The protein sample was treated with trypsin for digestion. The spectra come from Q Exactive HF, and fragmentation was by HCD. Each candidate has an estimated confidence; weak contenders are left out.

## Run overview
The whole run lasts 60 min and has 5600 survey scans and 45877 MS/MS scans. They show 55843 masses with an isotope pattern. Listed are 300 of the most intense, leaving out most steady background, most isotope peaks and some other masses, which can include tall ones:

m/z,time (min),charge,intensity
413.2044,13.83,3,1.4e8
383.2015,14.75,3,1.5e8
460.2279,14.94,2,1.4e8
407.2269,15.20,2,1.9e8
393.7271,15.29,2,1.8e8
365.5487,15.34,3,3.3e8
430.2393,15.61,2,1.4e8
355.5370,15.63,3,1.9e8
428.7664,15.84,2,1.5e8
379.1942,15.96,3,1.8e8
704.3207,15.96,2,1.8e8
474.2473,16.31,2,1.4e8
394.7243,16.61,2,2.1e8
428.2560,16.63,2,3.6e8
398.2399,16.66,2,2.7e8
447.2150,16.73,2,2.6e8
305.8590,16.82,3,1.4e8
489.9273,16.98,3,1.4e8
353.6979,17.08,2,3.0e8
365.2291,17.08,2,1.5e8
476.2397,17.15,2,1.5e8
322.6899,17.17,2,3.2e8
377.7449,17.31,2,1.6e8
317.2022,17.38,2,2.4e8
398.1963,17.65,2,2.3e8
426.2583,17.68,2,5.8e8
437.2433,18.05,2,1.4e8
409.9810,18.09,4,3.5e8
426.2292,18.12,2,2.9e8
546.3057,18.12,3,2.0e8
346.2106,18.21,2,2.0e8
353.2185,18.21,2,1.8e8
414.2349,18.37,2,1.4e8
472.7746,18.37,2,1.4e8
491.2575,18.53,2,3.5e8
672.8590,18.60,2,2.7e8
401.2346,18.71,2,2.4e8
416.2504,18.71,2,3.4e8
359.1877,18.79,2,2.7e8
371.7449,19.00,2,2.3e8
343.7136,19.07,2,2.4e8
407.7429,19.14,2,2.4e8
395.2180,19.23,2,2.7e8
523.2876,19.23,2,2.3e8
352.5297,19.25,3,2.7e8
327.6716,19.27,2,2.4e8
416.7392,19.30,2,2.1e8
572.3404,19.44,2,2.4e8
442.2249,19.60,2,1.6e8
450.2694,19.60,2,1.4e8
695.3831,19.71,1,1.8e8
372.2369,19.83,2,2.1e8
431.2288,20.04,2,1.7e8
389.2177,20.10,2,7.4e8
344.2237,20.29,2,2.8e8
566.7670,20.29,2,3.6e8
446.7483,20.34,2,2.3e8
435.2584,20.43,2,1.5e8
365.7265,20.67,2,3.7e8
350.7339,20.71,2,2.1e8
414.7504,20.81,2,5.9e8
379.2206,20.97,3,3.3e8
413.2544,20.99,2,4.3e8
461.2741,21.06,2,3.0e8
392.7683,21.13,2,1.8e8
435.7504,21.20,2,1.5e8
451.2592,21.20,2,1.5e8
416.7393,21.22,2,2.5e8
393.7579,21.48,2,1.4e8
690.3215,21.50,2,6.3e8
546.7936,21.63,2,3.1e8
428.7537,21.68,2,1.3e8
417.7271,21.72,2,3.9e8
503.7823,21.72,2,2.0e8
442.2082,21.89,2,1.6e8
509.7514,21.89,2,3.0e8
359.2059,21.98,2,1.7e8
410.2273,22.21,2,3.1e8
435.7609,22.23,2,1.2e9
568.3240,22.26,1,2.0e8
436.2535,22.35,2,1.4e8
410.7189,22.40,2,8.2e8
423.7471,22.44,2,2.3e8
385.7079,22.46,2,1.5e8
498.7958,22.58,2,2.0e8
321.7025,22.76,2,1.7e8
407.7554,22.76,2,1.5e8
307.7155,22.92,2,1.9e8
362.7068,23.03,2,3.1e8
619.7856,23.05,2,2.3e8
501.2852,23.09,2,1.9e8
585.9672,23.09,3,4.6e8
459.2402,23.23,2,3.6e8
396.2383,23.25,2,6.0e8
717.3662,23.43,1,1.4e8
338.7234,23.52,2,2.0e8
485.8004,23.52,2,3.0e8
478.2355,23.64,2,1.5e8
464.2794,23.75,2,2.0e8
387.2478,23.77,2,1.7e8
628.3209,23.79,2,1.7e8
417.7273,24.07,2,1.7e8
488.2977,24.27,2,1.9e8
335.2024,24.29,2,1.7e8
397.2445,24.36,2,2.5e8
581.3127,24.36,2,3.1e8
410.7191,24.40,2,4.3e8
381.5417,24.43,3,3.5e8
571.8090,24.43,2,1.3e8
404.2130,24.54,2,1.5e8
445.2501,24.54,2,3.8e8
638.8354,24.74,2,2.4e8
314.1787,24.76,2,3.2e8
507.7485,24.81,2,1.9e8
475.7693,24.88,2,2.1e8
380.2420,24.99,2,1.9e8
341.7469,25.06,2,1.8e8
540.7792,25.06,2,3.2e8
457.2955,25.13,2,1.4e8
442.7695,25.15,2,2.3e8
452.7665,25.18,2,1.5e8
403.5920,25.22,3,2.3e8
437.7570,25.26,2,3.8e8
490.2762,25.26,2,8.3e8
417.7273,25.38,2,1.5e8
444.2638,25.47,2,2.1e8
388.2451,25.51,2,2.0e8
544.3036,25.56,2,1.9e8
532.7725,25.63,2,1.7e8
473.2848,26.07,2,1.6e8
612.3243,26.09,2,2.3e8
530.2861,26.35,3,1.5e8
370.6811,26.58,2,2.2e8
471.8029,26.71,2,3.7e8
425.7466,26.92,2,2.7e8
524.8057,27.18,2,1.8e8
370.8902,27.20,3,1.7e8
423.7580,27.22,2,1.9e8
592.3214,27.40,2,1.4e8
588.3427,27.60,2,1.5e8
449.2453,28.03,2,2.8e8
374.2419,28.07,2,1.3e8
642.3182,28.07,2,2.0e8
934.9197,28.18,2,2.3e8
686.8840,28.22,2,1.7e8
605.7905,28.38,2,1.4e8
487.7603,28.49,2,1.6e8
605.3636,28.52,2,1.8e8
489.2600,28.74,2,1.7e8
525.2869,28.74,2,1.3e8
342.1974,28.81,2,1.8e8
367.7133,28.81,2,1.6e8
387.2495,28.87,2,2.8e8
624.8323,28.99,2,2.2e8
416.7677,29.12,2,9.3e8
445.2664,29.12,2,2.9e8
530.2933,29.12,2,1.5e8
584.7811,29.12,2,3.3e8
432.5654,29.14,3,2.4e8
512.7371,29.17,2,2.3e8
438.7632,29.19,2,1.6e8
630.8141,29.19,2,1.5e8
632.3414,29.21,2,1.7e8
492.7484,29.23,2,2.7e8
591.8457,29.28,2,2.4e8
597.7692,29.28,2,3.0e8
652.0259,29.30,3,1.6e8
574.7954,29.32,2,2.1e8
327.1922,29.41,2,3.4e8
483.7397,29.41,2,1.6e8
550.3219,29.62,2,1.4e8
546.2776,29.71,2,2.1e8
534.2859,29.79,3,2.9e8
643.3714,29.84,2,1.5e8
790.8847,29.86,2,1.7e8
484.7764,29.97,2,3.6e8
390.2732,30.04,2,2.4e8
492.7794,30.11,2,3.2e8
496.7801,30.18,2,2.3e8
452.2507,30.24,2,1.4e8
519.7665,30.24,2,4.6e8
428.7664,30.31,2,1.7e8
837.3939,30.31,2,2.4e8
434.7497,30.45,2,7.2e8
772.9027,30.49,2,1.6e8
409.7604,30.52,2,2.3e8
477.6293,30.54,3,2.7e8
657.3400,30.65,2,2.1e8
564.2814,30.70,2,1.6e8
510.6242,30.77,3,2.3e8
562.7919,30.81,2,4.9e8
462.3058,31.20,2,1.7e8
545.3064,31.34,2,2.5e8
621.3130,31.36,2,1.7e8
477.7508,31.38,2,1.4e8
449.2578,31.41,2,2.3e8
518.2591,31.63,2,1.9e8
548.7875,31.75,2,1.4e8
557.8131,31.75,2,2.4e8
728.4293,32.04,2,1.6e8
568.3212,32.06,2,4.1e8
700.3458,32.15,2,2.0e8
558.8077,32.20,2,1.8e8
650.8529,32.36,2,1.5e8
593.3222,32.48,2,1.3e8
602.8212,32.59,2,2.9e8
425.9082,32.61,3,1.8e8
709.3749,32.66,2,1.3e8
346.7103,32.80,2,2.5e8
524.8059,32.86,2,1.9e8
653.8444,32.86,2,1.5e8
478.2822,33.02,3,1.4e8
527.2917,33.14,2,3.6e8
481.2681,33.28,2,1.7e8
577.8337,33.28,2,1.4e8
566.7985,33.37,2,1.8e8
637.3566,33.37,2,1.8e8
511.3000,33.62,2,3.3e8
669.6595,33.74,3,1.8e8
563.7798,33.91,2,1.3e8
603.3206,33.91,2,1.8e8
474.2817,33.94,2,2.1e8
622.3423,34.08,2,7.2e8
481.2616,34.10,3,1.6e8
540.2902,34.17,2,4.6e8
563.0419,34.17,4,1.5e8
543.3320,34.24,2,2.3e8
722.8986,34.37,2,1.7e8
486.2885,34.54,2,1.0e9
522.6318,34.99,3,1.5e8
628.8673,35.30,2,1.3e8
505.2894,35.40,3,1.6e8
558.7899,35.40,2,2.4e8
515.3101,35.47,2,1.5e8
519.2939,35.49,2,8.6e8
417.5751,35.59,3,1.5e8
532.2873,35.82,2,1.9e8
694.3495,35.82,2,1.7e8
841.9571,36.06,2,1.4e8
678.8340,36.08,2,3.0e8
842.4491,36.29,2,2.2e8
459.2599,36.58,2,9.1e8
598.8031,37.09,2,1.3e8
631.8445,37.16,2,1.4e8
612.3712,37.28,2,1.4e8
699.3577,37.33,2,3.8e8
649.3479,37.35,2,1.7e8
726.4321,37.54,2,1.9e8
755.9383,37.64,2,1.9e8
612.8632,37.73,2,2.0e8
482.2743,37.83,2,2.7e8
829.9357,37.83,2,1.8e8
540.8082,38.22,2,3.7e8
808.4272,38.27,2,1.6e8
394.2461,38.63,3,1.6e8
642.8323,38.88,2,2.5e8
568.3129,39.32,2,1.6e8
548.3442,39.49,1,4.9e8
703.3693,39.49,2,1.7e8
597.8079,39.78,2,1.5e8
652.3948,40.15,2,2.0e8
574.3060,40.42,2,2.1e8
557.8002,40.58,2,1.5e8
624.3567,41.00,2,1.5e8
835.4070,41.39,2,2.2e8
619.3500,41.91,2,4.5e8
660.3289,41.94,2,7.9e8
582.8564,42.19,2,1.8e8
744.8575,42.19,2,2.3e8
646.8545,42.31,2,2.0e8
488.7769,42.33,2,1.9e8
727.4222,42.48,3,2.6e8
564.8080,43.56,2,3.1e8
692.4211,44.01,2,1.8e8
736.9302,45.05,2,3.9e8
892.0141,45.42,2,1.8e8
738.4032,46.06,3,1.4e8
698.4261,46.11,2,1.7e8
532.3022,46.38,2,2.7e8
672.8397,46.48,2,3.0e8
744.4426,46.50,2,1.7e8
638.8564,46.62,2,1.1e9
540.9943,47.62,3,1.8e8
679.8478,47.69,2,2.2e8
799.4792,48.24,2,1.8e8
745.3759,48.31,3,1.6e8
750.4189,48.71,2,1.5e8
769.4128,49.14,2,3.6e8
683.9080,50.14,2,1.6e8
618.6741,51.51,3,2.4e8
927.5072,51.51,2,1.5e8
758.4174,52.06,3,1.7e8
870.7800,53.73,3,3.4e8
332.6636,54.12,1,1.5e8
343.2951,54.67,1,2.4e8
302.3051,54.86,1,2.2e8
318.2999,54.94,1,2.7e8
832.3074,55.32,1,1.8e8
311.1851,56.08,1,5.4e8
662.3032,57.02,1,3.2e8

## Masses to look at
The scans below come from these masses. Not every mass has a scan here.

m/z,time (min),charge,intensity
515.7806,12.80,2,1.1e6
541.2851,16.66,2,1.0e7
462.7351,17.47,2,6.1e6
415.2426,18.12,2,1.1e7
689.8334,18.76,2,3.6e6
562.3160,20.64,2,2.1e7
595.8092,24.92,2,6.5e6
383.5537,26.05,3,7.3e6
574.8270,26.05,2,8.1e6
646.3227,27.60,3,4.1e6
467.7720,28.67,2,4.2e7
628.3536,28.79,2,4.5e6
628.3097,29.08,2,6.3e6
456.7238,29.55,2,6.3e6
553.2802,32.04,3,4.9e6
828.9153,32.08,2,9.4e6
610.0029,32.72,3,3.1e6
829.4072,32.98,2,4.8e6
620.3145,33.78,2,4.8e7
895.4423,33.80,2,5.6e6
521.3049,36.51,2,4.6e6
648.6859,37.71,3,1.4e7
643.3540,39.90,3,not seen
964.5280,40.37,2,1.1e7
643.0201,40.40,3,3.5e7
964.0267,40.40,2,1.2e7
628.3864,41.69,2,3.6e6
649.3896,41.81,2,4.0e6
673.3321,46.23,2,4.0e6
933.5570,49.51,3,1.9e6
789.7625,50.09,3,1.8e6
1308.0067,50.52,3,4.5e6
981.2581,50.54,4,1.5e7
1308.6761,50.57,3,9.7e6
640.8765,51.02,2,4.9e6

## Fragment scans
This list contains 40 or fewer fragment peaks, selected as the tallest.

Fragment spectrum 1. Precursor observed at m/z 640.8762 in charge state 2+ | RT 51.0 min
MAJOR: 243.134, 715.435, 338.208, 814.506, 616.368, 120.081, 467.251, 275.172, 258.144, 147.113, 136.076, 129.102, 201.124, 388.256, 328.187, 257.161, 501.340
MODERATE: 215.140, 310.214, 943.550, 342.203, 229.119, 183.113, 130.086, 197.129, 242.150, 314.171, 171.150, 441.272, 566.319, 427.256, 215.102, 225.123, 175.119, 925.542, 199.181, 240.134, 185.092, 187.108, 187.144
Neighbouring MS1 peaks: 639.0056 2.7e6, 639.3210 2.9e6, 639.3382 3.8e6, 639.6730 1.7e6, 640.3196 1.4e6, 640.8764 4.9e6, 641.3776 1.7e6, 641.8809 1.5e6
Rank 1: [-17.0265]-QLLEVVDLLQK
Confidence: 99%
Peak labels:
m/z 129.102: y1-H2O
m/z 130.086: y1-NH3
m/z 147.113: y1
m/z 187.108: int(VD-CO)
m/z 197.129: a2
m/z 201.124: int(EV-CO)
m/z 215.102: int(VD)
m/z 215.140: int(LE-CO)
m/z 225.123: b2
m/z 229.119: int(EV)
m/z 242.150: int(LQ)
m/z 243.134: int(LE)
m/z 257.161: y2-H2O
m/z 258.144: y2-NH3
m/z 275.172: y2
m/z 310.214: a3
m/z 314.171: int(VVD)
m/z 328.187: int(EVV)
m/z 338.208: b3
m/z 342.203: int(LEV)
m/z 388.256: y3
m/z 427.256: int(VVDL)
m/z 441.272: int(LEVV)
m/z 467.251: b4
m/z 501.340: y4
m/z 566.319: b5
m/z 616.368: y5
m/z 715.435: y6
m/z 814.506: y7
m/z 925.542: y8-H2O
m/z 943.550: y8

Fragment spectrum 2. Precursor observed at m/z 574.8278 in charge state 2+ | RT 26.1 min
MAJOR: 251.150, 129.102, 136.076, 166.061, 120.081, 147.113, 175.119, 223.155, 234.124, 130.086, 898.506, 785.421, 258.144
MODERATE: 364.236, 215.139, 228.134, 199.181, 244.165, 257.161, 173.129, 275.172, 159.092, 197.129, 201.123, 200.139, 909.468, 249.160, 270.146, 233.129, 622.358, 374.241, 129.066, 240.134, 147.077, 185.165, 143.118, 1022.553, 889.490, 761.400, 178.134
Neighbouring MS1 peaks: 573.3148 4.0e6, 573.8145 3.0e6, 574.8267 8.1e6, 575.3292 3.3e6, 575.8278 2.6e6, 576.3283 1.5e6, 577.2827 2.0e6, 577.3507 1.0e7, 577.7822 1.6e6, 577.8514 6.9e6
Rank 1: IHIYTFVQK
Confidence: 99%
Peak labels:
m/z 120.081: imm(F)
m/z 129.102: y1-H2O
m/z 130.086: y1-NH3
m/z 136.076: imm(Y)
m/z 147.113: y1
m/z 200.139: int(VQ-CO)
m/z 223.155: a2
m/z 228.134: int(VQ)
m/z 251.150: b2
m/z 257.161: y2-H2O
m/z 258.144: y2-NH3
m/z 275.172: y2
m/z 364.236: b3
m/z 374.241: y3
m/z 622.358: y5
m/z 785.421: y6
m/z 898.506: y7

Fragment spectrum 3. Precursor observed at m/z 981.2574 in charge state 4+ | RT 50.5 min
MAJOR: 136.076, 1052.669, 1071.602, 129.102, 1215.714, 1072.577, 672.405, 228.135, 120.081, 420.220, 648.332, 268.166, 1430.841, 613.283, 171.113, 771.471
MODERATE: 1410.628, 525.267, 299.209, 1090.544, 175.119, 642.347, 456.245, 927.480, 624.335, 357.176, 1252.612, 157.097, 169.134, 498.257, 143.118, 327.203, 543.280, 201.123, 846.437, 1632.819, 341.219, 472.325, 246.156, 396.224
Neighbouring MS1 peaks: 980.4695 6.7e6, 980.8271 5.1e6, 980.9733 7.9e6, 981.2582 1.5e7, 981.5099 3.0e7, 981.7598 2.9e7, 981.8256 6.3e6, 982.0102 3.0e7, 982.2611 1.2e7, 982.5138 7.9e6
Rank 1: VAGVESVGFGGDYDGVTGLPTGLEDVSKYPALVAELLAR
Confidence: 90%
Peak labels:
m/z 120.081: imm(F)
m/z 129.102: int(GV-CO)
m/z 136.076: imm(Y)
m/z 143.118: a2
m/z 157.097: int(GV)
m/z 171.113: b2
m/z 175.119: y1
m/z 201.123: int(VT)
m/z 228.135: b3
m/z 246.156: y2
m/z 268.166: int(GLP)
m/z 299.209: a4
m/z 327.203: b4
m/z 357.176: int(AGVE)
m/z 456.245: b5
m/z 472.325: y4
m/z 498.257: int(PTGLE)
m/z 525.267: b6-H2O
m/z 543.280: b6
m/z 613.283: int(PTGLED)
m/z 624.335: b7-H2O
m/z 642.347: b7
m/z 672.405: y6
m/z 771.471: y7
m/z 846.437: b9
m/z 1071.602: y20(2+)
m/z 1215.714: y11
m/z 1410.628: b15
m/z 1430.841: y13

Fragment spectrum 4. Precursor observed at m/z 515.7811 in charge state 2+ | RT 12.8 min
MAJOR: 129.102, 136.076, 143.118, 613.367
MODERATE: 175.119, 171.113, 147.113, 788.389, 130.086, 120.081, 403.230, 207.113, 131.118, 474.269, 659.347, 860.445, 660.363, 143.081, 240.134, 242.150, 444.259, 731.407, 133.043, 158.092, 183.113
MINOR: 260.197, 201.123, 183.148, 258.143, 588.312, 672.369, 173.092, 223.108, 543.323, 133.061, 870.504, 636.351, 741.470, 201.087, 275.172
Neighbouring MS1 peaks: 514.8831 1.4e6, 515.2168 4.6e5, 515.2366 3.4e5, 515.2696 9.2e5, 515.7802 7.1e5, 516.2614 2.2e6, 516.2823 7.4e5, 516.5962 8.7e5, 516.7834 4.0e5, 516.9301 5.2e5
Rank 1: AVEASVAGAQK
Confidence: 99%
Peak labels:
m/z 129.102: y1-H2O
m/z 130.086: y1-NH3
m/z 143.118: a2
m/z 147.113: y1
m/z 171.113: b2
m/z 258.143: y2-NH3
m/z 275.172: y2
m/z 403.230: y4
m/z 474.269: y5
m/z 660.363: y7
m/z 731.407: y8
m/z 860.445: y9

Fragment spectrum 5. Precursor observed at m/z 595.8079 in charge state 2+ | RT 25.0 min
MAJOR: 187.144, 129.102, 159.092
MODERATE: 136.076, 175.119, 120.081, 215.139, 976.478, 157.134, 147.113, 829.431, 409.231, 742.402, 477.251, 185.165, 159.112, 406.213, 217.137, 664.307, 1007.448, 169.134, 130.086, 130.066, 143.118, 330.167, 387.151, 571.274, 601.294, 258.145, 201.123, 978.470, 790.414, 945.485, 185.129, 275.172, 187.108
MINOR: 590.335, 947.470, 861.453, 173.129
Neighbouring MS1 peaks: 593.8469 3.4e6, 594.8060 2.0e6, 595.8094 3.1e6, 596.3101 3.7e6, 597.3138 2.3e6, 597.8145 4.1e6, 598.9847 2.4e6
Rank 1: TIDAAEIAMQK
Confidence: 99%
Peak labels:
m/z 129.102: y1-H2O
m/z 130.086: y1-NH3
m/z 147.113: y1
m/z 157.134: int(IA-CO)
m/z 185.129: int(IA)
m/z 187.144: a2
m/z 215.139: b2
m/z 258.145: y2-NH3
m/z 275.172: y2
m/z 330.167: b3
m/z 387.151: int(DAAE)
m/z 406.213: y3
m/z 477.251: y4
m/z 590.335: y5
m/z 790.414: y7
m/z 861.453: y8
m/z 976.478: y9

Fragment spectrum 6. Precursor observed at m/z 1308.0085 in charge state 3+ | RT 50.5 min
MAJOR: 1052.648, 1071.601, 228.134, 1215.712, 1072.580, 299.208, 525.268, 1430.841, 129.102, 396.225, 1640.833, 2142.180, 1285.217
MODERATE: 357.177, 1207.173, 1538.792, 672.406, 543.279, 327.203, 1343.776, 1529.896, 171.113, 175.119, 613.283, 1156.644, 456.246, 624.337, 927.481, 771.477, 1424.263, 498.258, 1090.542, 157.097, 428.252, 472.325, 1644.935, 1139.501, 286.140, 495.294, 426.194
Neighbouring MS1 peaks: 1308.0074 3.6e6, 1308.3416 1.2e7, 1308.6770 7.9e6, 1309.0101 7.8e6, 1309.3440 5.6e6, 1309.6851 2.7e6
The same neutral mass as scan 3, at another charge and at about the same time. Recurring here: that scan's b6, y1, y4, y6, y7, y11, y13 and y20(2+).
Rank 1: VAGVESVGFGGDYDGVTGLPTGLEDVSKYPALVAELLAR
Confidence: 99%
Peak labels:
m/z 129.102: int(GV-CO)
m/z 157.097: int(GV)
m/z 171.113: b2
m/z 175.119: y1
m/z 228.134: b3
m/z 286.140: int(GVE)
m/z 299.208: a4
m/z 327.203: b4
m/z 357.177: int(AGVE)
m/z 428.252: a5
m/z 456.246: b5
m/z 472.325: y4
m/z 498.258: int(PTGLE)
m/z 525.268: b6-H2O
m/z 543.279: b6
m/z 613.283: int(PTGLED)
m/z 624.337: b7-H2O
m/z 672.406: y6
m/z 771.477: y7
m/z 1052.648: y10
m/z 1071.601: y20(2+)
m/z 1156.644: y22(2+)
m/z 1207.173: y23(2+)
m/z 1215.712: y11
m/z 1285.217: y25(2+)
m/z 1424.263: y27(2+)
m/z 1430.841: y13
m/z 1529.896: y14
m/z 1538.792: y30(2+)
m/z 1640.833: y32(2+)
m/z 1644.935: y15
m/z 2142.180: y20

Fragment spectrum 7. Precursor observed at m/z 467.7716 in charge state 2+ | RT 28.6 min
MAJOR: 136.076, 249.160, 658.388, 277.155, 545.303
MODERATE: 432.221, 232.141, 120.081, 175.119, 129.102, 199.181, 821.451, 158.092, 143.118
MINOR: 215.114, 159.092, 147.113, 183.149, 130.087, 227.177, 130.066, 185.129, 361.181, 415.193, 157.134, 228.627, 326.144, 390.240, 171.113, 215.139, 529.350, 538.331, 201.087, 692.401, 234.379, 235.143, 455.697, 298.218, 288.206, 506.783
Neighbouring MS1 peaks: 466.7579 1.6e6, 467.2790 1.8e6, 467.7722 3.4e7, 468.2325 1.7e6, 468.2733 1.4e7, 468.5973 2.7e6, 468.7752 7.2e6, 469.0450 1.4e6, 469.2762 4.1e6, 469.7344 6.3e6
Rank 1: LYLLAEGR
Confidence: 99%
Peak labels:
m/z 136.076: imm(Y)
m/z 157.134: int(LA-CO)
m/z 158.092: y1-NH3
m/z 175.119: y1
m/z 185.129: int(LA)
m/z 199.181: int(LL-CO)
m/z 201.087: int(AE)
m/z 215.114: y2-NH3
m/z 227.177: int(LL)
m/z 232.141: y2
m/z 249.160: a2
m/z 277.155: b2
m/z 361.181: y3
m/z 390.240: b3
m/z 415.193: y4-NH3
m/z 432.221: y4
m/z 545.303: y5
m/z 658.388: y6
m/z 821.451: y7

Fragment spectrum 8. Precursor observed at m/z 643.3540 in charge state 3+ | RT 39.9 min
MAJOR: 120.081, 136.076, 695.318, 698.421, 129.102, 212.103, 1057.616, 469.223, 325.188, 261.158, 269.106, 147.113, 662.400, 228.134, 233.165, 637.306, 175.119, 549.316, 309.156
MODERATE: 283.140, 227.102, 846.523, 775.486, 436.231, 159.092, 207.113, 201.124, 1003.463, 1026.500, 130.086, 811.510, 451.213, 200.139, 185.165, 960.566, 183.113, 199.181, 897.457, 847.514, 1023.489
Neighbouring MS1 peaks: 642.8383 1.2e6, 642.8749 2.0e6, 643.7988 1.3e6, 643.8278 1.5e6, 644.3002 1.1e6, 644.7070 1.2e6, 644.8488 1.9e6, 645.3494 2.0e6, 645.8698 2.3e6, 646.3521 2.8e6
Rank 1: HMSLPEPPNILPNILNK selected as M+1
Confidence: 99%
Peak labels:
m/z 129.102: y1-H2O
m/z 130.086: y1-NH3
m/z 147.113: y1
m/z 261.158: y2
m/z 269.106: b2
m/z 309.156: int(PPN)
m/z 325.188: int(PNI)
m/z 451.213: b4-H2O
m/z 469.223: b4
m/z 695.318: b6
m/z 698.421: y6
m/z 811.510: y7
m/z 1003.463: b9

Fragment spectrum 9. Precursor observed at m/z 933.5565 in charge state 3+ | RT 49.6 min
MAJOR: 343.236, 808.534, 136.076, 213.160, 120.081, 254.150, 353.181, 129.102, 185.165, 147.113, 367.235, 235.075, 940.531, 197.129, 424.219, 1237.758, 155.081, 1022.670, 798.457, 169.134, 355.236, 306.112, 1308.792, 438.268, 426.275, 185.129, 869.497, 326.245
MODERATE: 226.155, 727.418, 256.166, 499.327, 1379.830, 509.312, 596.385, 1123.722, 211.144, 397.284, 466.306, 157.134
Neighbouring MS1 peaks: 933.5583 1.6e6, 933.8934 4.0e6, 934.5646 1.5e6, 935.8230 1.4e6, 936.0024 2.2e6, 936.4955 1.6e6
Rank 1: VIIAAAGMAAALPGVIAANTTLPVIGVPVK
Confidence: 99%
Peak labels:
m/z 129.102: y1-H2O
m/z 147.113: y1
m/z 155.081: int(PG)
m/z 157.134: int(IA-CO)
m/z 169.134: int(PV-CO)
m/z 185.129: int(IA)
m/z 185.165: a2
m/z 197.129: int(PV)
m/z 211.144: int(LP)
m/z 213.160: b2
m/z 254.150: int(PGV)
m/z 256.166: int(IAA)
m/z 326.245: b3
m/z 343.236: y3
m/z 355.236: int(VIAA)
m/z 367.235: int(LPGV)
m/z 397.284: b4
m/z 466.306: int(PVIGV)
m/z 499.327: y5
m/z 509.312: int(PGVIAA)
m/z 596.385: b7
m/z 727.418: b8
m/z 798.457: b9
m/z 808.534: y8
m/z 869.497: b10
m/z 940.531: b11
m/z 1022.670: y10
m/z 1123.722: y11
m/z 1237.758: y12
m/z 1308.792: y13
m/z 1379.830: y14

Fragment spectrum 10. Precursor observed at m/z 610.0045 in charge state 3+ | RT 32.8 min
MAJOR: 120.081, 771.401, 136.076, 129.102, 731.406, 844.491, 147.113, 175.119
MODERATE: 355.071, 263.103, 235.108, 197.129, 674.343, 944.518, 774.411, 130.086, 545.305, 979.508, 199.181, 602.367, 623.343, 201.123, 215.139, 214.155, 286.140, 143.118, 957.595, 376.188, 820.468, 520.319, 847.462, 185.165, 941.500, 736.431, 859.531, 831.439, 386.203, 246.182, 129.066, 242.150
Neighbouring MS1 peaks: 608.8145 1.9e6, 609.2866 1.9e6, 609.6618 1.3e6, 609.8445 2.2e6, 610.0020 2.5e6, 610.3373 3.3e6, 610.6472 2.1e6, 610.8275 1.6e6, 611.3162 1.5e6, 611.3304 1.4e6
Rank 1: FGGKLEAAIGIPEEQLR
Confidence: 90%
Peak labels:
m/z 120.081: imm(F)
m/z 175.119: y1
m/z 242.150: int(AIG)
m/z 386.203: y6(2+)
m/z 545.305: y4
m/z 674.343: y5
m/z 771.401: y6
m/z 774.411: b8
m/z 941.500: y8
m/z 944.518: b10

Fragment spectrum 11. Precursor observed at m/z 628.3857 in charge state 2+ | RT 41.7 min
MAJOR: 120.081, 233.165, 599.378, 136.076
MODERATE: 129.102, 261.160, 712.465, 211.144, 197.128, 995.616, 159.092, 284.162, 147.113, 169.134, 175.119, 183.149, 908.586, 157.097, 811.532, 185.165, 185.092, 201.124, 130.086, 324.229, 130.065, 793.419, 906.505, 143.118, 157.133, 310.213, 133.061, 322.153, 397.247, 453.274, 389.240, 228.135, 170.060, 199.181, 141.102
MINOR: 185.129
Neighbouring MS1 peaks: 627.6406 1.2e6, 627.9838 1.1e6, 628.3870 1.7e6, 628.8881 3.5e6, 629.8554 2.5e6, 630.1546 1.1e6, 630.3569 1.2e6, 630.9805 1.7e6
Rank 1: FISPVLPLIEK
Confidence: 99%
Peak labels:
m/z 120.081: imm(F)
m/z 129.102: y1-H2O
m/z 130.086: y1-NH3
m/z 147.113: y1
m/z 157.097: int(SP-CO)
m/z 169.134: int(PV-CO)
m/z 183.149: int(LP-CO)
m/z 185.092: int(SP)
m/z 197.128: int(PV)
m/z 201.124: int(IS)
m/z 211.144: int(LP)
m/z 233.165: a2
m/z 261.160: b2
m/z 284.162: int(SPV)
m/z 310.213: int(PVL)
m/z 324.229: int(LPL)
m/z 389.240: y3
m/z 397.247: int(ISPV)
m/z 453.274: int(PLIE)
m/z 599.378: y5
m/z 712.465: y6
m/z 811.532: y7
m/z 908.586: y8
m/z 995.616: y9

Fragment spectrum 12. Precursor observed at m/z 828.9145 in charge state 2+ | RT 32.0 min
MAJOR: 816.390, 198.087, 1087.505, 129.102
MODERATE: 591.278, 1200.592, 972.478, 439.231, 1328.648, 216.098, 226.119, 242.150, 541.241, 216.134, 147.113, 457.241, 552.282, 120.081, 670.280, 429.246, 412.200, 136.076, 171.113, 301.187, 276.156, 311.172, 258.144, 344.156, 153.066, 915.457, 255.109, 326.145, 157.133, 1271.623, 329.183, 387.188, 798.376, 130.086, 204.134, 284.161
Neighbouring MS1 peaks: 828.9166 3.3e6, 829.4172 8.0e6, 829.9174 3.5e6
Rank 1: SKTAFDDLNISFNGK
Confidence: 90%
Peak labels:
m/z 120.081: imm(F)
m/z 129.102: y1-H2O
m/z 130.086: y1-NH3
m/z 147.113: y1
m/z 204.134: y2
m/z 216.134: b2
m/z 552.282: y5

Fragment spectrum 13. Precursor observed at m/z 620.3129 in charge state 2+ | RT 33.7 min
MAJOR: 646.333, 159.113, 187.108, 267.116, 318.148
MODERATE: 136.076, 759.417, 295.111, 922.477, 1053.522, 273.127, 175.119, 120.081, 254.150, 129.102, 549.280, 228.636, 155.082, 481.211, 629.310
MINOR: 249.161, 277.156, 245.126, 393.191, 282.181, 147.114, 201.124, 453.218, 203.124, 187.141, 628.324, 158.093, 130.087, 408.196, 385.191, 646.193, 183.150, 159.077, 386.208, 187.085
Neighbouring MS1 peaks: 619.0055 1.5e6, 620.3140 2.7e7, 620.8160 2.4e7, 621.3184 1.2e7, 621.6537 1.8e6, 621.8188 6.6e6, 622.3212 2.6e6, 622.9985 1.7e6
Rank 1: SVMYLPGVMSR
Confidence: 99%
Peak labels:
m/z 136.076: imm(Y)
m/z 155.082: int(PG)
m/z 158.093: y1-NH3
m/z 159.113: a2
m/z 175.119: y1
m/z 187.108: b2
m/z 245.126: y2-NH3
m/z 249.161: int(YL-CO)
m/z 254.150: int(PGV)
m/z 267.116: int(MY-CO)
m/z 277.156: int(YL)
m/z 295.111: int(MY)
m/z 318.148: b3
m/z 385.191: int(PGVM)
m/z 393.191: y3
m/z 408.196: int(MYL)
m/z 453.218: a4
m/z 481.211: b4
m/z 549.280: y5
m/z 628.324: y6-H2O
m/z 629.310: y6-NH3
m/z 646.333: y6
m/z 759.417: y7
m/z 922.477: y8
m/z 1053.522: y9

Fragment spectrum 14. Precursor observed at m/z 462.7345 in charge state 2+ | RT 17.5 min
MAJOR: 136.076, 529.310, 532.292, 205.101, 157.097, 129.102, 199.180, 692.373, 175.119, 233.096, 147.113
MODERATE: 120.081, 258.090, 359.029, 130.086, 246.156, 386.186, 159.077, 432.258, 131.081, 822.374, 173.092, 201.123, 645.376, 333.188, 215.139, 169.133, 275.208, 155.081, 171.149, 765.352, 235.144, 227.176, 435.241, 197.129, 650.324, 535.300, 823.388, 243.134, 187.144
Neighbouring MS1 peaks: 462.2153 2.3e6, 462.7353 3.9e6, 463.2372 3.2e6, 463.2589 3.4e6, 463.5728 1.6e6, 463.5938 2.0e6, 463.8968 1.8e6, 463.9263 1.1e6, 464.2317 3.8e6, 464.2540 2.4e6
Rank 1: TMYPVASR
Confidence: 99%
Peak labels:
m/z 136.076: imm(Y)
m/z 175.119: y1
m/z 205.101: a2
m/z 233.096: b2
m/z 333.188: y3
m/z 432.258: y4
m/z 529.310: y5
m/z 692.373: y6

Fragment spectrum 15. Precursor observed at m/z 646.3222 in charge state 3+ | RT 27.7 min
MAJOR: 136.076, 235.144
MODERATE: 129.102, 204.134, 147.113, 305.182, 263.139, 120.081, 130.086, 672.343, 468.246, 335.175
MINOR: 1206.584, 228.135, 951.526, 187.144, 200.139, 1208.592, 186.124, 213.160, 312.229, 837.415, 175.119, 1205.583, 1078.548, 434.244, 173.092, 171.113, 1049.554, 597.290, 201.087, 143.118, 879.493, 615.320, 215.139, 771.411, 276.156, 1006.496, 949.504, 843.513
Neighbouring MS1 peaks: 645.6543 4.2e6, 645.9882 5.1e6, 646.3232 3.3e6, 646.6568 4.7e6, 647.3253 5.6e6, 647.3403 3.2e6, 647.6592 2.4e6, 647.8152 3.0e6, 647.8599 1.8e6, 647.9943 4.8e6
Rank 1: YVAETDRLYNIEYTGK selected as M+2
Confidence: 45%
Alternative assignments: YVAETDRLYNLEYTGK selected as M+2 (45%)
The I/L forms fit the peaks equally well.
Peak labels for the leading candidate:
m/z 129.102: y1-H2O
m/z 130.086: y1-NH3
m/z 136.076: imm(Y)
m/z 143.118: int(VA-CO)
m/z 147.113: y1
m/z 171.113: int(VA)
m/z 173.092: int(AE-CO)
m/z 186.124: y2-H2O
m/z 200.139: int(NI-CO)
m/z 201.087: int(AE)
m/z 204.134: y2
m/z 228.135: int(NI)
m/z 235.144: a2
m/z 263.139: b2
m/z 305.182: y3
m/z 468.246: y4
m/z 597.290: y5

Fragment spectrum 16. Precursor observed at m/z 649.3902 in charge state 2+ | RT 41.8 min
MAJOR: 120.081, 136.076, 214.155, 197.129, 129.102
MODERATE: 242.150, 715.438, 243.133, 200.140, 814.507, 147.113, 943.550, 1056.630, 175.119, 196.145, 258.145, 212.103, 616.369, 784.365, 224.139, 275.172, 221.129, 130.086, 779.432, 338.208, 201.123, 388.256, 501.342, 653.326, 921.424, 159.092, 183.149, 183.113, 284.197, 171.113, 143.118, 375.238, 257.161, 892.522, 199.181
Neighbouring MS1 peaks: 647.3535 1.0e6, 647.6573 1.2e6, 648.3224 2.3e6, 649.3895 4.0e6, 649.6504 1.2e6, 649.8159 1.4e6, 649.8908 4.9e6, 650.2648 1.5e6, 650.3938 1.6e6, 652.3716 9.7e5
Against scan 1, this peptide measures about 17.03 Da heavier. Shared peaks include scan 1's y1, y2, y3, y4, y5, y6, y7 and y8. Shifted by that mass: that scan's b2 to 242.150.
Rank 1: QLLEVVDLLQK
Confidence: 99%
Peak labels:
m/z 129.102: y1-H2O
m/z 130.086: y1-NH3
m/z 147.113: y1
m/z 214.155: a2
m/z 224.139: b2-H2O
m/z 242.150: b2
m/z 243.133: int(LE)
m/z 257.161: y2-H2O
m/z 258.145: y2-NH3
m/z 275.172: y2
m/z 338.208: b3-NH3
m/z 388.256: y3
m/z 501.342: y4
m/z 616.369: y5
m/z 715.438: y6
m/z 779.432: b7-H2O
m/z 814.507: y7
m/z 892.522: b8-H2O
m/z 943.550: y8
m/z 1056.630: y9

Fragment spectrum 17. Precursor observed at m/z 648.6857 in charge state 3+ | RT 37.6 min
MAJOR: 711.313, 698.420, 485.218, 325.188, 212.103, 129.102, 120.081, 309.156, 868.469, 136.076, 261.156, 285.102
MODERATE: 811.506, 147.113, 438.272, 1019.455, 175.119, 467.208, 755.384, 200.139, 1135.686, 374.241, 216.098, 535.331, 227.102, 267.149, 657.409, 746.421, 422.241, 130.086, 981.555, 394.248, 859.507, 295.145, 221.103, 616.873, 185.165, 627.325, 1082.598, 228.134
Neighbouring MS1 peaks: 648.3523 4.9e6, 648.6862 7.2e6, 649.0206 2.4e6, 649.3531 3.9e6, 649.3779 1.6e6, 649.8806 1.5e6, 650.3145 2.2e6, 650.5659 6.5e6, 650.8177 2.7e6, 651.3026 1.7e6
Rank 1: HM[+15.9949]SLPEPPNILPNILNK selected as M+1
Confidence: 98%
Peak labels:
m/z 129.102: y1-H2O
m/z 130.086: y1-NH3
m/z 147.113: y1
m/z 200.139: int(NI-CO)
m/z 212.103: int(PN)
m/z 221.103: b2-CH4SO
m/z 227.102: int(PE)
m/z 228.134: int(NI)
m/z 261.156: y2
m/z 285.102: b2
m/z 309.156: int(PPN)
m/z 325.188: int(PNI)
m/z 374.241: y3
m/z 422.241: int(PPNI)
m/z 438.272: int(PNIL)
m/z 467.208: b4-H2O
m/z 485.218: b4
m/z 616.873: y11(2+)
m/z 698.420: y6
m/z 711.313: b6
m/z 811.506: y7
m/z 1019.455: b9
m/z 1135.686: y10

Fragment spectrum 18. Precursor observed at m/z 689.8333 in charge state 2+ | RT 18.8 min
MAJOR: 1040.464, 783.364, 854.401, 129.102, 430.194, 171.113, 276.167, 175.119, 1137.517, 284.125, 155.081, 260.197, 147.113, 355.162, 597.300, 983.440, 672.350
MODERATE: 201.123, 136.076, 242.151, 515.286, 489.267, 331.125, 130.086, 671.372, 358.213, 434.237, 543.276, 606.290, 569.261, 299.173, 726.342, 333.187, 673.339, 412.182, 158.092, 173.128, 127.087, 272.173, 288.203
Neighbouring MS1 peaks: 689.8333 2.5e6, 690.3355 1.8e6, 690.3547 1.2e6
Rank 1: LGAPGEAGEYTSAR
Confidence: 99%
Peak labels:
m/z 127.087: int(PG-CO)
m/z 136.076: imm(Y)
m/z 155.081: int(PG)
m/z 158.092: y1-NH3
m/z 171.113: b2
m/z 175.119: y1
m/z 242.151: b3
m/z 284.125: int(PGE)
m/z 333.187: y3
m/z 355.162: int(APGE)
m/z 412.182: int(PGEAG)
m/z 434.237: y4
m/z 569.261: y11(2+)
m/z 597.300: y5
m/z 726.342: y6
m/z 783.364: y7
m/z 854.401: y8
m/z 983.440: y9
m/z 1040.464: y10
m/z 1137.517: y11

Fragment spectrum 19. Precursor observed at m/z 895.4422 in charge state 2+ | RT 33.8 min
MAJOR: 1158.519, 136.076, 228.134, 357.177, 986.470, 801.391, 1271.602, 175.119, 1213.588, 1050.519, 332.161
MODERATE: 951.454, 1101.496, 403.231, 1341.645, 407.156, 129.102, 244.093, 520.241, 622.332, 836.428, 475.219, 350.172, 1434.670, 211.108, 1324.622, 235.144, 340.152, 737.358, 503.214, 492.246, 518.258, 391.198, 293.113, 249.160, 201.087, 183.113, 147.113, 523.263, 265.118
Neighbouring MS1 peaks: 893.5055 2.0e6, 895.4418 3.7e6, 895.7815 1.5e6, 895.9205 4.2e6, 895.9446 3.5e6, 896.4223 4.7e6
Rank 1: VSYVQYVDVDVYGQR
Confidence: 99%
Peak labels:
m/z 136.076: imm(Y)
m/z 175.119: y1
m/z 332.161: b3-H2O
m/z 350.172: b3
m/z 391.198: int(YVQ)
m/z 523.263: y4
m/z 622.332: y5
m/z 737.358: y6
m/z 836.428: y7
m/z 951.454: y8
m/z 1050.519: y9
m/z 1213.588: y10
m/z 1324.622: y11-NH3
m/z 1341.645: y11

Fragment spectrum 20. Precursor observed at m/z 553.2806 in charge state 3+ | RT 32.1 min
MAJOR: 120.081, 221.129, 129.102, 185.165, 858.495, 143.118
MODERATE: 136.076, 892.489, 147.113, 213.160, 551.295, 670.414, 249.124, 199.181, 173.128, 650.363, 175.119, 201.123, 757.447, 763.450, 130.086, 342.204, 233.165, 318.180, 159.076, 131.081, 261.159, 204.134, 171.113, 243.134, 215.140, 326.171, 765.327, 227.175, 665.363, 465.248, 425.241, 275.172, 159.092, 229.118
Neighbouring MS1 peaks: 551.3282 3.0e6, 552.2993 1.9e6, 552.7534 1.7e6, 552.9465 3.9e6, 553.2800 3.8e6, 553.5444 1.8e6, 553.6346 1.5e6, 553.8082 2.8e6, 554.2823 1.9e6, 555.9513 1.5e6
Rank 1: SKTAFDDLNISFNGK selected as M+1
Confidence: 99%
Peak labels:
m/z 120.081: imm(F)
m/z 129.102: y1-H2O
m/z 130.086: y1-NH3
m/z 147.113: y1
m/z 159.092: b3(2+)
m/z 204.134: y2
m/z 318.180: y3
m/z 465.248: y4
m/z 665.363: y6
m/z 765.327: b7
m/z 892.489: y8

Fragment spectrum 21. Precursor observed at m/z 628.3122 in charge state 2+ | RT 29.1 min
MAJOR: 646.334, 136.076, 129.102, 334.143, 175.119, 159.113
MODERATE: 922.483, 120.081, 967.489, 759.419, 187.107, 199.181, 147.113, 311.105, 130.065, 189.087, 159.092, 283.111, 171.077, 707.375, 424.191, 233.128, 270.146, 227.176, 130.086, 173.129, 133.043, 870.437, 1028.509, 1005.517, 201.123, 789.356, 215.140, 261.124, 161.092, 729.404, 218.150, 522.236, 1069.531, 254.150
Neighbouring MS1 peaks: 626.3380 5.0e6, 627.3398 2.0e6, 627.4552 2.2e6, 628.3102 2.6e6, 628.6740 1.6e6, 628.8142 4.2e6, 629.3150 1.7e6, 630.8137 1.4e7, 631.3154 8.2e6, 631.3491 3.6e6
Relative to scan 13, the neutral mass is about 16.00 Da heavier. Recurring here: that scan's b2, y1, y6, y7 and y8. Shifted by that mass: scan 13's b3 to 334.143.
Rank 1: SVM[+15.9949]YLPGVMSR
Confidence: 99%
Peak labels:
m/z 136.076: imm(Y)
m/z 159.113: a2
m/z 175.119: y1
m/z 187.107: b2
m/z 254.150: int(PGV)
m/z 270.146: b3-CH4SO
m/z 283.111: int(M[+15.9949]Y-CO)
m/z 311.105: int(M[+15.9949]Y)
m/z 334.143: b3
m/z 424.191: int(M[+15.9949]YL)
m/z 646.334: y6
m/z 759.419: y7
m/z 922.483: y8
m/z 1005.517: y9-CH4SO

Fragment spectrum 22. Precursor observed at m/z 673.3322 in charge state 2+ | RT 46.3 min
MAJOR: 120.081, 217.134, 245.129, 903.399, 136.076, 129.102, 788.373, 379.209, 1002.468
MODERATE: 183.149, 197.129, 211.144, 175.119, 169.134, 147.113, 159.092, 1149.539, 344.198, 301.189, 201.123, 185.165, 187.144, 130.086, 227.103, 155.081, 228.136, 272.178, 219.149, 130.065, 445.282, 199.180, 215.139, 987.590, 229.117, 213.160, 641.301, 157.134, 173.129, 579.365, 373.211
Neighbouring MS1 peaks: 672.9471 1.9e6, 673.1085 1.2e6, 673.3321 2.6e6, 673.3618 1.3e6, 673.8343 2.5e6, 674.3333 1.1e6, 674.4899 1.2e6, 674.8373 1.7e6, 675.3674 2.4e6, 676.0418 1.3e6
Rank 1: VPFVN[+0.9840]FFDGFR
Confidence: 99%
Peak labels:
m/z 120.081: imm(F)
m/z 169.134: a2
m/z 175.119: y1
m/z 197.129: b2
m/z 217.134: int(PF-CO)
m/z 245.129: int(PF)
m/z 344.198: b3
m/z 379.209: y3
m/z 641.301: y5
m/z 788.373: y6
m/z 903.399: y7
m/z 1002.468: y8
m/z 1149.539: y9

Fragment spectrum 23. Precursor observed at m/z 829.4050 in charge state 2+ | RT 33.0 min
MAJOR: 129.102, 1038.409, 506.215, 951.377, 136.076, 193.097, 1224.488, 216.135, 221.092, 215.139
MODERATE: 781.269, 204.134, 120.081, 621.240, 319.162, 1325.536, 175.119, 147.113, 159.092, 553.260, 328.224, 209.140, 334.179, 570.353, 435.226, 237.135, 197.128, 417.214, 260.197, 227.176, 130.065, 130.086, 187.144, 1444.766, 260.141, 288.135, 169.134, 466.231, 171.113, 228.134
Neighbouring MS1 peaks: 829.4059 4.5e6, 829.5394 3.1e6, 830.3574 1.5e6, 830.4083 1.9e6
Compared with scan 12, this peptide measures about 0.98 Da heavier. Shared peaks include that scan's b2, y1 and y2. Moved by the same mass: that scan's y5 to 553.260.
Rank 1: SKTAFDDLNISFN[+0.9840]GK
Confidence: 90%
Peak labels:
m/z 120.081: imm(F)
m/z 129.102: y1-H2O
m/z 130.086: y1-NH3
m/z 147.113: y1
m/z 204.134: y2
m/z 216.135: b2
m/z 319.162: y3
m/z 466.231: y4
m/z 553.260: y5

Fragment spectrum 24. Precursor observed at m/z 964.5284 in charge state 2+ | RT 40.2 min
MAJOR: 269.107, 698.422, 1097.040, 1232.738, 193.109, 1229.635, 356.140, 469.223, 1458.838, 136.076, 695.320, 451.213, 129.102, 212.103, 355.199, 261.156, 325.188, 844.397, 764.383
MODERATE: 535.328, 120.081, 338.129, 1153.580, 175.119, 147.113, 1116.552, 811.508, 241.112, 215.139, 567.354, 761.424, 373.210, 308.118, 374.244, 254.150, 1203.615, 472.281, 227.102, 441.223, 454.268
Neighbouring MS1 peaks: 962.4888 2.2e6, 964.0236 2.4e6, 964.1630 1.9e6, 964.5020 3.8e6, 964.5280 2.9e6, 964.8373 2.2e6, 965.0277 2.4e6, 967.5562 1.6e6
Rank 1: HMSLPEPPNILPNILNK selected as M+1
Confidence: 99%
Peak labels:
m/z 129.102: y1-H2O
m/z 147.113: y1
m/z 212.103: int(PN)
m/z 227.102: int(PE)
m/z 241.112: a2
m/z 261.156: y2
m/z 269.107: b2
m/z 325.188: int(PNI)
m/z 338.129: b3-H2O
m/z 356.140: b3
m/z 374.244: y3
m/z 451.213: b4-H2O
m/z 469.223: b4
m/z 535.328: int(PPNIL)
m/z 695.320: b6
m/z 698.422: y6
m/z 811.508: y7
m/z 1116.552: b10
m/z 1229.635: b11
m/z 1232.738: y11
m/z 1458.838: y13

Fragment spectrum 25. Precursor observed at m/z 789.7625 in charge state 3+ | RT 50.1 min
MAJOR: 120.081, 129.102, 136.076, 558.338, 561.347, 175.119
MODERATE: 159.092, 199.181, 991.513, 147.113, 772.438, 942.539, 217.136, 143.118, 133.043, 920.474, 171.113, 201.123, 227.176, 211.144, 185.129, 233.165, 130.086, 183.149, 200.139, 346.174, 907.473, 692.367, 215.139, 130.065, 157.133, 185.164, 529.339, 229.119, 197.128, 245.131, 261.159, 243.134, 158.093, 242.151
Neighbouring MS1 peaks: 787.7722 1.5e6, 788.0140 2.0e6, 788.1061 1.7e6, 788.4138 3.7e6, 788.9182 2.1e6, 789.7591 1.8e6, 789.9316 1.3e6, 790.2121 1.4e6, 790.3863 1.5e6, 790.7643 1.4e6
Rank 1: LKGYTSWAIGLSVADLAETIMK
Confidence: 60%
Peak labels:
m/z 129.102: y1-H2O
m/z 130.086: y1-NH3
m/z 136.076: imm(Y)
m/z 147.113: y1
m/z 159.092: imm(W)
m/z 692.367: y6
m/z 907.473: b8
m/z 920.474: y8
m/z 991.513: y9

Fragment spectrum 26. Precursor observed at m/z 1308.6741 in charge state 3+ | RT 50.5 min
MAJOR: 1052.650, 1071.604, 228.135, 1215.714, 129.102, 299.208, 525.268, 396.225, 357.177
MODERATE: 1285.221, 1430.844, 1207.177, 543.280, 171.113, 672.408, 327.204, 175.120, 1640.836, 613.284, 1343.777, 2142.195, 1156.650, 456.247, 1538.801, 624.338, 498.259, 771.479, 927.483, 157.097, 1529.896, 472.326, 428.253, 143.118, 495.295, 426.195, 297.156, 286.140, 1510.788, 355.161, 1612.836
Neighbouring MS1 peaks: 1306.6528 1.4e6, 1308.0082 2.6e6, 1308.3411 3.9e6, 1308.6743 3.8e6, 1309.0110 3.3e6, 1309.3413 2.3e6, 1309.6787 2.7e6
Rank 1: VAGVESVGFGGDYDGVTGLPTGLEDVSKYPALVAELLAR selected as M+2
Confidence: 99%
Peak labels:
m/z 129.102: int(GV-CO)
m/z 143.118: a2
m/z 157.097: int(GV)
m/z 171.113: b2
m/z 175.120: y1
m/z 228.135: b3
m/z 286.140: int(GVE)
m/z 299.208: a4
m/z 327.204: b4
m/z 357.177: int(AGVE)
m/z 428.253: a5
m/z 456.247: b5
m/z 472.326: y4
m/z 498.259: int(PTGLE)
m/z 525.268: b6-H2O
m/z 543.280: b6
m/z 613.284: int(PTGLED)
m/z 624.338: b7-H2O
m/z 672.408: y6
m/z 771.479: y7
m/z 1052.650: y10
m/z 1071.604: y20(2+)
m/z 1156.650: y22(2+)
m/z 1207.177: y23(2+)
m/z 1215.714: y11
m/z 1285.221: y25(2+)
m/z 1430.844: y13
m/z 1538.801: y30(2+)
m/z 1640.836: y32(2+)
m/z 2142.195: y20

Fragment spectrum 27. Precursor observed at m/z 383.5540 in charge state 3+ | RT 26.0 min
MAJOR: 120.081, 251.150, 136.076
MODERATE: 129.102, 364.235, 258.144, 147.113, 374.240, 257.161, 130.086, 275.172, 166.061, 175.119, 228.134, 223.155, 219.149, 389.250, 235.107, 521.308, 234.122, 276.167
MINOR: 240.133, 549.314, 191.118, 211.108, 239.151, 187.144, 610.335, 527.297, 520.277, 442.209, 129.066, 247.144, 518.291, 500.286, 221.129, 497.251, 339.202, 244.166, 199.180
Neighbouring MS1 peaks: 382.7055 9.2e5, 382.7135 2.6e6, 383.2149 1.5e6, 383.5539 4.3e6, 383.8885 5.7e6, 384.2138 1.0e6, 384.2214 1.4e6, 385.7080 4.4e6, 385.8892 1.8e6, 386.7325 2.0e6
The same neutral mass as scan 2, in a different charge state and at about the same time. Recurring here: scan 2's b2, b3, y1, y2 and y3.
Rank 1: IHIYTFVQK
Confidence: 99%
Peak labels:
m/z 120.081: imm(F)
m/z 129.102: y1-H2O
m/z 130.086: y1-NH3
m/z 136.076: imm(Y)
m/z 147.113: y1
m/z 219.149: int(FV-CO)
m/z 223.155: a2
m/z 228.134: int(VQ)
m/z 247.144: int(FV)
m/z 251.150: b2
m/z 257.161: y2-H2O
m/z 258.144: y2-NH3
m/z 275.172: y2
m/z 364.235: b3
m/z 374.240: y3
m/z 521.308: y4
m/z 527.297: b4
m/z 610.335: b5-H2O

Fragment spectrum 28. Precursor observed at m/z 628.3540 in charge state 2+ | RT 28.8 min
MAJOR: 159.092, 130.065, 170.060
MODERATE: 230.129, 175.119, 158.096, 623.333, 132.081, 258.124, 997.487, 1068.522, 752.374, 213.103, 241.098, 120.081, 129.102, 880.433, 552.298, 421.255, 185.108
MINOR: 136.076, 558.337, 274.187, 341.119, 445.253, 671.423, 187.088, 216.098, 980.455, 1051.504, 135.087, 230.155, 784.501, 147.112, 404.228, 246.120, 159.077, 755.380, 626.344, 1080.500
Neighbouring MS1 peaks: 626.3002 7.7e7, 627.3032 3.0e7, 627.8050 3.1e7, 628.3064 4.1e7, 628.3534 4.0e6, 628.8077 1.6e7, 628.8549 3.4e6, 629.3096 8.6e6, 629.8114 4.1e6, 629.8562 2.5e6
Rank 1: VGGEELLIAAQR
Confidence: 90%
Peak labels:
m/z 129.102: a2
m/z 175.119: y1
m/z 445.253: y4
m/z 558.337: y5
m/z 671.423: y6
m/z 784.501: y7

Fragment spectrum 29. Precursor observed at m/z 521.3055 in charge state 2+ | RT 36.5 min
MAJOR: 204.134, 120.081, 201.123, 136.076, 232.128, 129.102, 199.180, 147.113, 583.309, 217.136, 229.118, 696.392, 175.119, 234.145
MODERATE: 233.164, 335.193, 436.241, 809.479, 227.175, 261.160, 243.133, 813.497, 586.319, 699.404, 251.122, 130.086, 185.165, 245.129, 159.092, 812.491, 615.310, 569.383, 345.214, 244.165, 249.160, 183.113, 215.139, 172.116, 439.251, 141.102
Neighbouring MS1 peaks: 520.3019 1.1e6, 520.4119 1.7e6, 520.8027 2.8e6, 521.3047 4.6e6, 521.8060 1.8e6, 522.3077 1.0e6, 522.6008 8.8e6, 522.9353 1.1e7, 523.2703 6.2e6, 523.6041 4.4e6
Rank 1: EVPFLLAPR
Confidence: 25%
Alternative assignments: IGTKAPQAAGK (10%)
More than one sequence is compatible with the scan.
Peak labels for the leading candidate:
m/z 120.081: imm(F)
m/z 175.119: y1
m/z 201.123: a2
m/z 229.118: b2
m/z 569.383: y5
m/z 586.319: b5
m/z 699.404: b6
m/z 813.497: y7

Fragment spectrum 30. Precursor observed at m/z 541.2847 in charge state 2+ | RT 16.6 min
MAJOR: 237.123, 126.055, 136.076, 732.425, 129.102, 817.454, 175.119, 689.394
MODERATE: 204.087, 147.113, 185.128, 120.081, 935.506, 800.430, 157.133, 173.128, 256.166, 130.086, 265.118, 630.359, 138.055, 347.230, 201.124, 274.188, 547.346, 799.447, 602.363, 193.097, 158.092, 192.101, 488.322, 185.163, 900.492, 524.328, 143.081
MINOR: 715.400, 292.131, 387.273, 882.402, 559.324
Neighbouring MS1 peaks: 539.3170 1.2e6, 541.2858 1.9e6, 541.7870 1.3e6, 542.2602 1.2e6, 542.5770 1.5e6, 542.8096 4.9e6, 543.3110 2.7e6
Rank 1: TYQSNTLVR
Confidence: 99%
Peak labels:
m/z 136.076: imm(Y)
m/z 158.092: y1-NH3
m/z 175.119: y1
m/z 237.123: a2
m/z 265.118: b2
m/z 274.188: y2
m/z 292.131: int(YQ)
m/z 387.273: y3
m/z 488.322: y4
m/z 602.363: y5
m/z 689.394: y6
m/z 799.447: y7-H2O
m/z 800.430: y7-NH3
m/z 817.454: y7

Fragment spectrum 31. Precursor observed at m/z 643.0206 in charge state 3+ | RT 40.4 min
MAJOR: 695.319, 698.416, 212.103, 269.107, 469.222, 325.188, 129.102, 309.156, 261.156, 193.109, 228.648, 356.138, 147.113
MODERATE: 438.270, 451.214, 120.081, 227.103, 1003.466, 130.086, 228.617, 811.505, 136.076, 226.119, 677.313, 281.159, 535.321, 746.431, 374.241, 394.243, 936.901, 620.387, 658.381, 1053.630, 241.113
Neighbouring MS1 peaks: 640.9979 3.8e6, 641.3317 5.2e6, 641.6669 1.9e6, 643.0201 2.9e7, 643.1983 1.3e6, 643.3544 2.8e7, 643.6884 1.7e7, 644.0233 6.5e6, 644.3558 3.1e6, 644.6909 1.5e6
Rank 1: HMSLPEPPNILPNILNK
Confidence: 99%
Peak labels:
m/z 129.102: y1-H2O
m/z 130.086: y1-NH3
m/z 147.113: y1
m/z 212.103: int(PN)
m/z 227.103: int(PE)
m/z 241.113: a2
m/z 261.156: y2
m/z 269.107: b2
m/z 309.156: int(PPN)
m/z 325.188: int(PNI)
m/z 356.138: b3
m/z 374.241: y3
m/z 438.270: int(PNIL)
m/z 451.214: b4-H2O
m/z 469.222: b4
m/z 535.321: int(PPNIL)
m/z 677.313: b6-H2O
m/z 695.319: b6
m/z 698.416: y6
m/z 811.505: y7
m/z 1003.466: b9

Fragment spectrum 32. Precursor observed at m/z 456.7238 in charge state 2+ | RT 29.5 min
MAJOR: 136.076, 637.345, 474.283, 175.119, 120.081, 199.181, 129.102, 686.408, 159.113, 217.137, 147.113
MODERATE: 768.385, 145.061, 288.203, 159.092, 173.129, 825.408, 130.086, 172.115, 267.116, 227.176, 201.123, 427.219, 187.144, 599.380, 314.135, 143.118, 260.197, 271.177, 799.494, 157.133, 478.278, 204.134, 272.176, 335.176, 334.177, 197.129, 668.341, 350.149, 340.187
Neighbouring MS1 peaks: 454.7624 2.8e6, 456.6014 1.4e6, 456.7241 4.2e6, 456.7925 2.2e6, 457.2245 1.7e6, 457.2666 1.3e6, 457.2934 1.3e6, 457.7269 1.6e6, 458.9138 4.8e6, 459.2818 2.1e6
Rank 1: SGMYWIR
Confidence: 99%
Peak labels:
m/z 136.076: imm(Y)
m/z 145.061: b2
m/z 159.092: imm(W)
m/z 175.119: y1
m/z 271.177: y2-NH3
m/z 288.203: y2
m/z 350.149: int(YW)
m/z 474.283: y3
m/z 637.345: y4
m/z 768.385: y5
m/z 825.408: y6

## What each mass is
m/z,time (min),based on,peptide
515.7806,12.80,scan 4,AVEASVAGAQK
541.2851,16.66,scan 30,TYQSNTLVR
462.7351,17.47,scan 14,TMYPVASR
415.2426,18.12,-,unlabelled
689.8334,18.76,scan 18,LGAPGEAGEYTSAR
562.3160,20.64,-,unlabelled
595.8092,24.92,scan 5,TIDAAEIAMQK
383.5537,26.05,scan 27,IHIYTFVQK
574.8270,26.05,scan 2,IHIYTFVQK
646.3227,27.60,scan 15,YVAETDRLYNIEYTGK selected as M+2 (I or L uncertain)
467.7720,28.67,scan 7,LYLLAEGR
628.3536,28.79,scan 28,VGGEELLIAAQR
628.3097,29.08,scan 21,SVM[+15.9949]YLPGVMSR
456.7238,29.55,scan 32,SGMYWIR
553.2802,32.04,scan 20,SKTAFDDLNISFNGK selected as M+1
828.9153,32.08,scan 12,SKTAFDDLNISFNGK
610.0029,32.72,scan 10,FGGKLEAAIGIPEEQLR
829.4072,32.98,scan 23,SKTAFDDLNISFN[+0.9840]GK
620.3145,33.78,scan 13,SVMYLPGVMSR
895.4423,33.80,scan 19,VSYVQYVDVDVYGQR
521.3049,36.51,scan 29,EVPFLLAPR (only a guess)
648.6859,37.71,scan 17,HM[+15.9949]SLPEPPNILPNILNK selected as M+1
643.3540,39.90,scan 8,HMSLPEPPNILPNILNK selected as M+1
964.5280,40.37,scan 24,HMSLPEPPNILPNILNK selected as M+1
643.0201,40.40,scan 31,HMSLPEPPNILPNILNK
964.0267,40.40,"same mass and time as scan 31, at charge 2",HMSLPEPPNILPNILNK
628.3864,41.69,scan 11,FISPVLPLIEK
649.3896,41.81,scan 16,QLLEVVDLLQK
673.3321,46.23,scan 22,VPFVN[+0.9840]FFDGFR
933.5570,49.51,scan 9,VIIAAAGMAAALPGVIAANTTLPVIGVPVK
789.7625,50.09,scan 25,LKGYTSWAIGLSVADLAETIMK (uncertain)
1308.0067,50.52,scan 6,VAGVESVGFGGDYDGVTGLPTGLEDVSKYPALVAELLAR
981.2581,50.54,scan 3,VAGVESVGFGGDYDGVTGLPTGLEDVSKYPALVAELLAR
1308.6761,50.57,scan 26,VAGVESVGFGGDYDGVTGLPTGLEDVSKYPALVAELLAR selected as M+2
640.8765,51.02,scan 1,[-17.0265]-QLLEVVDLLQK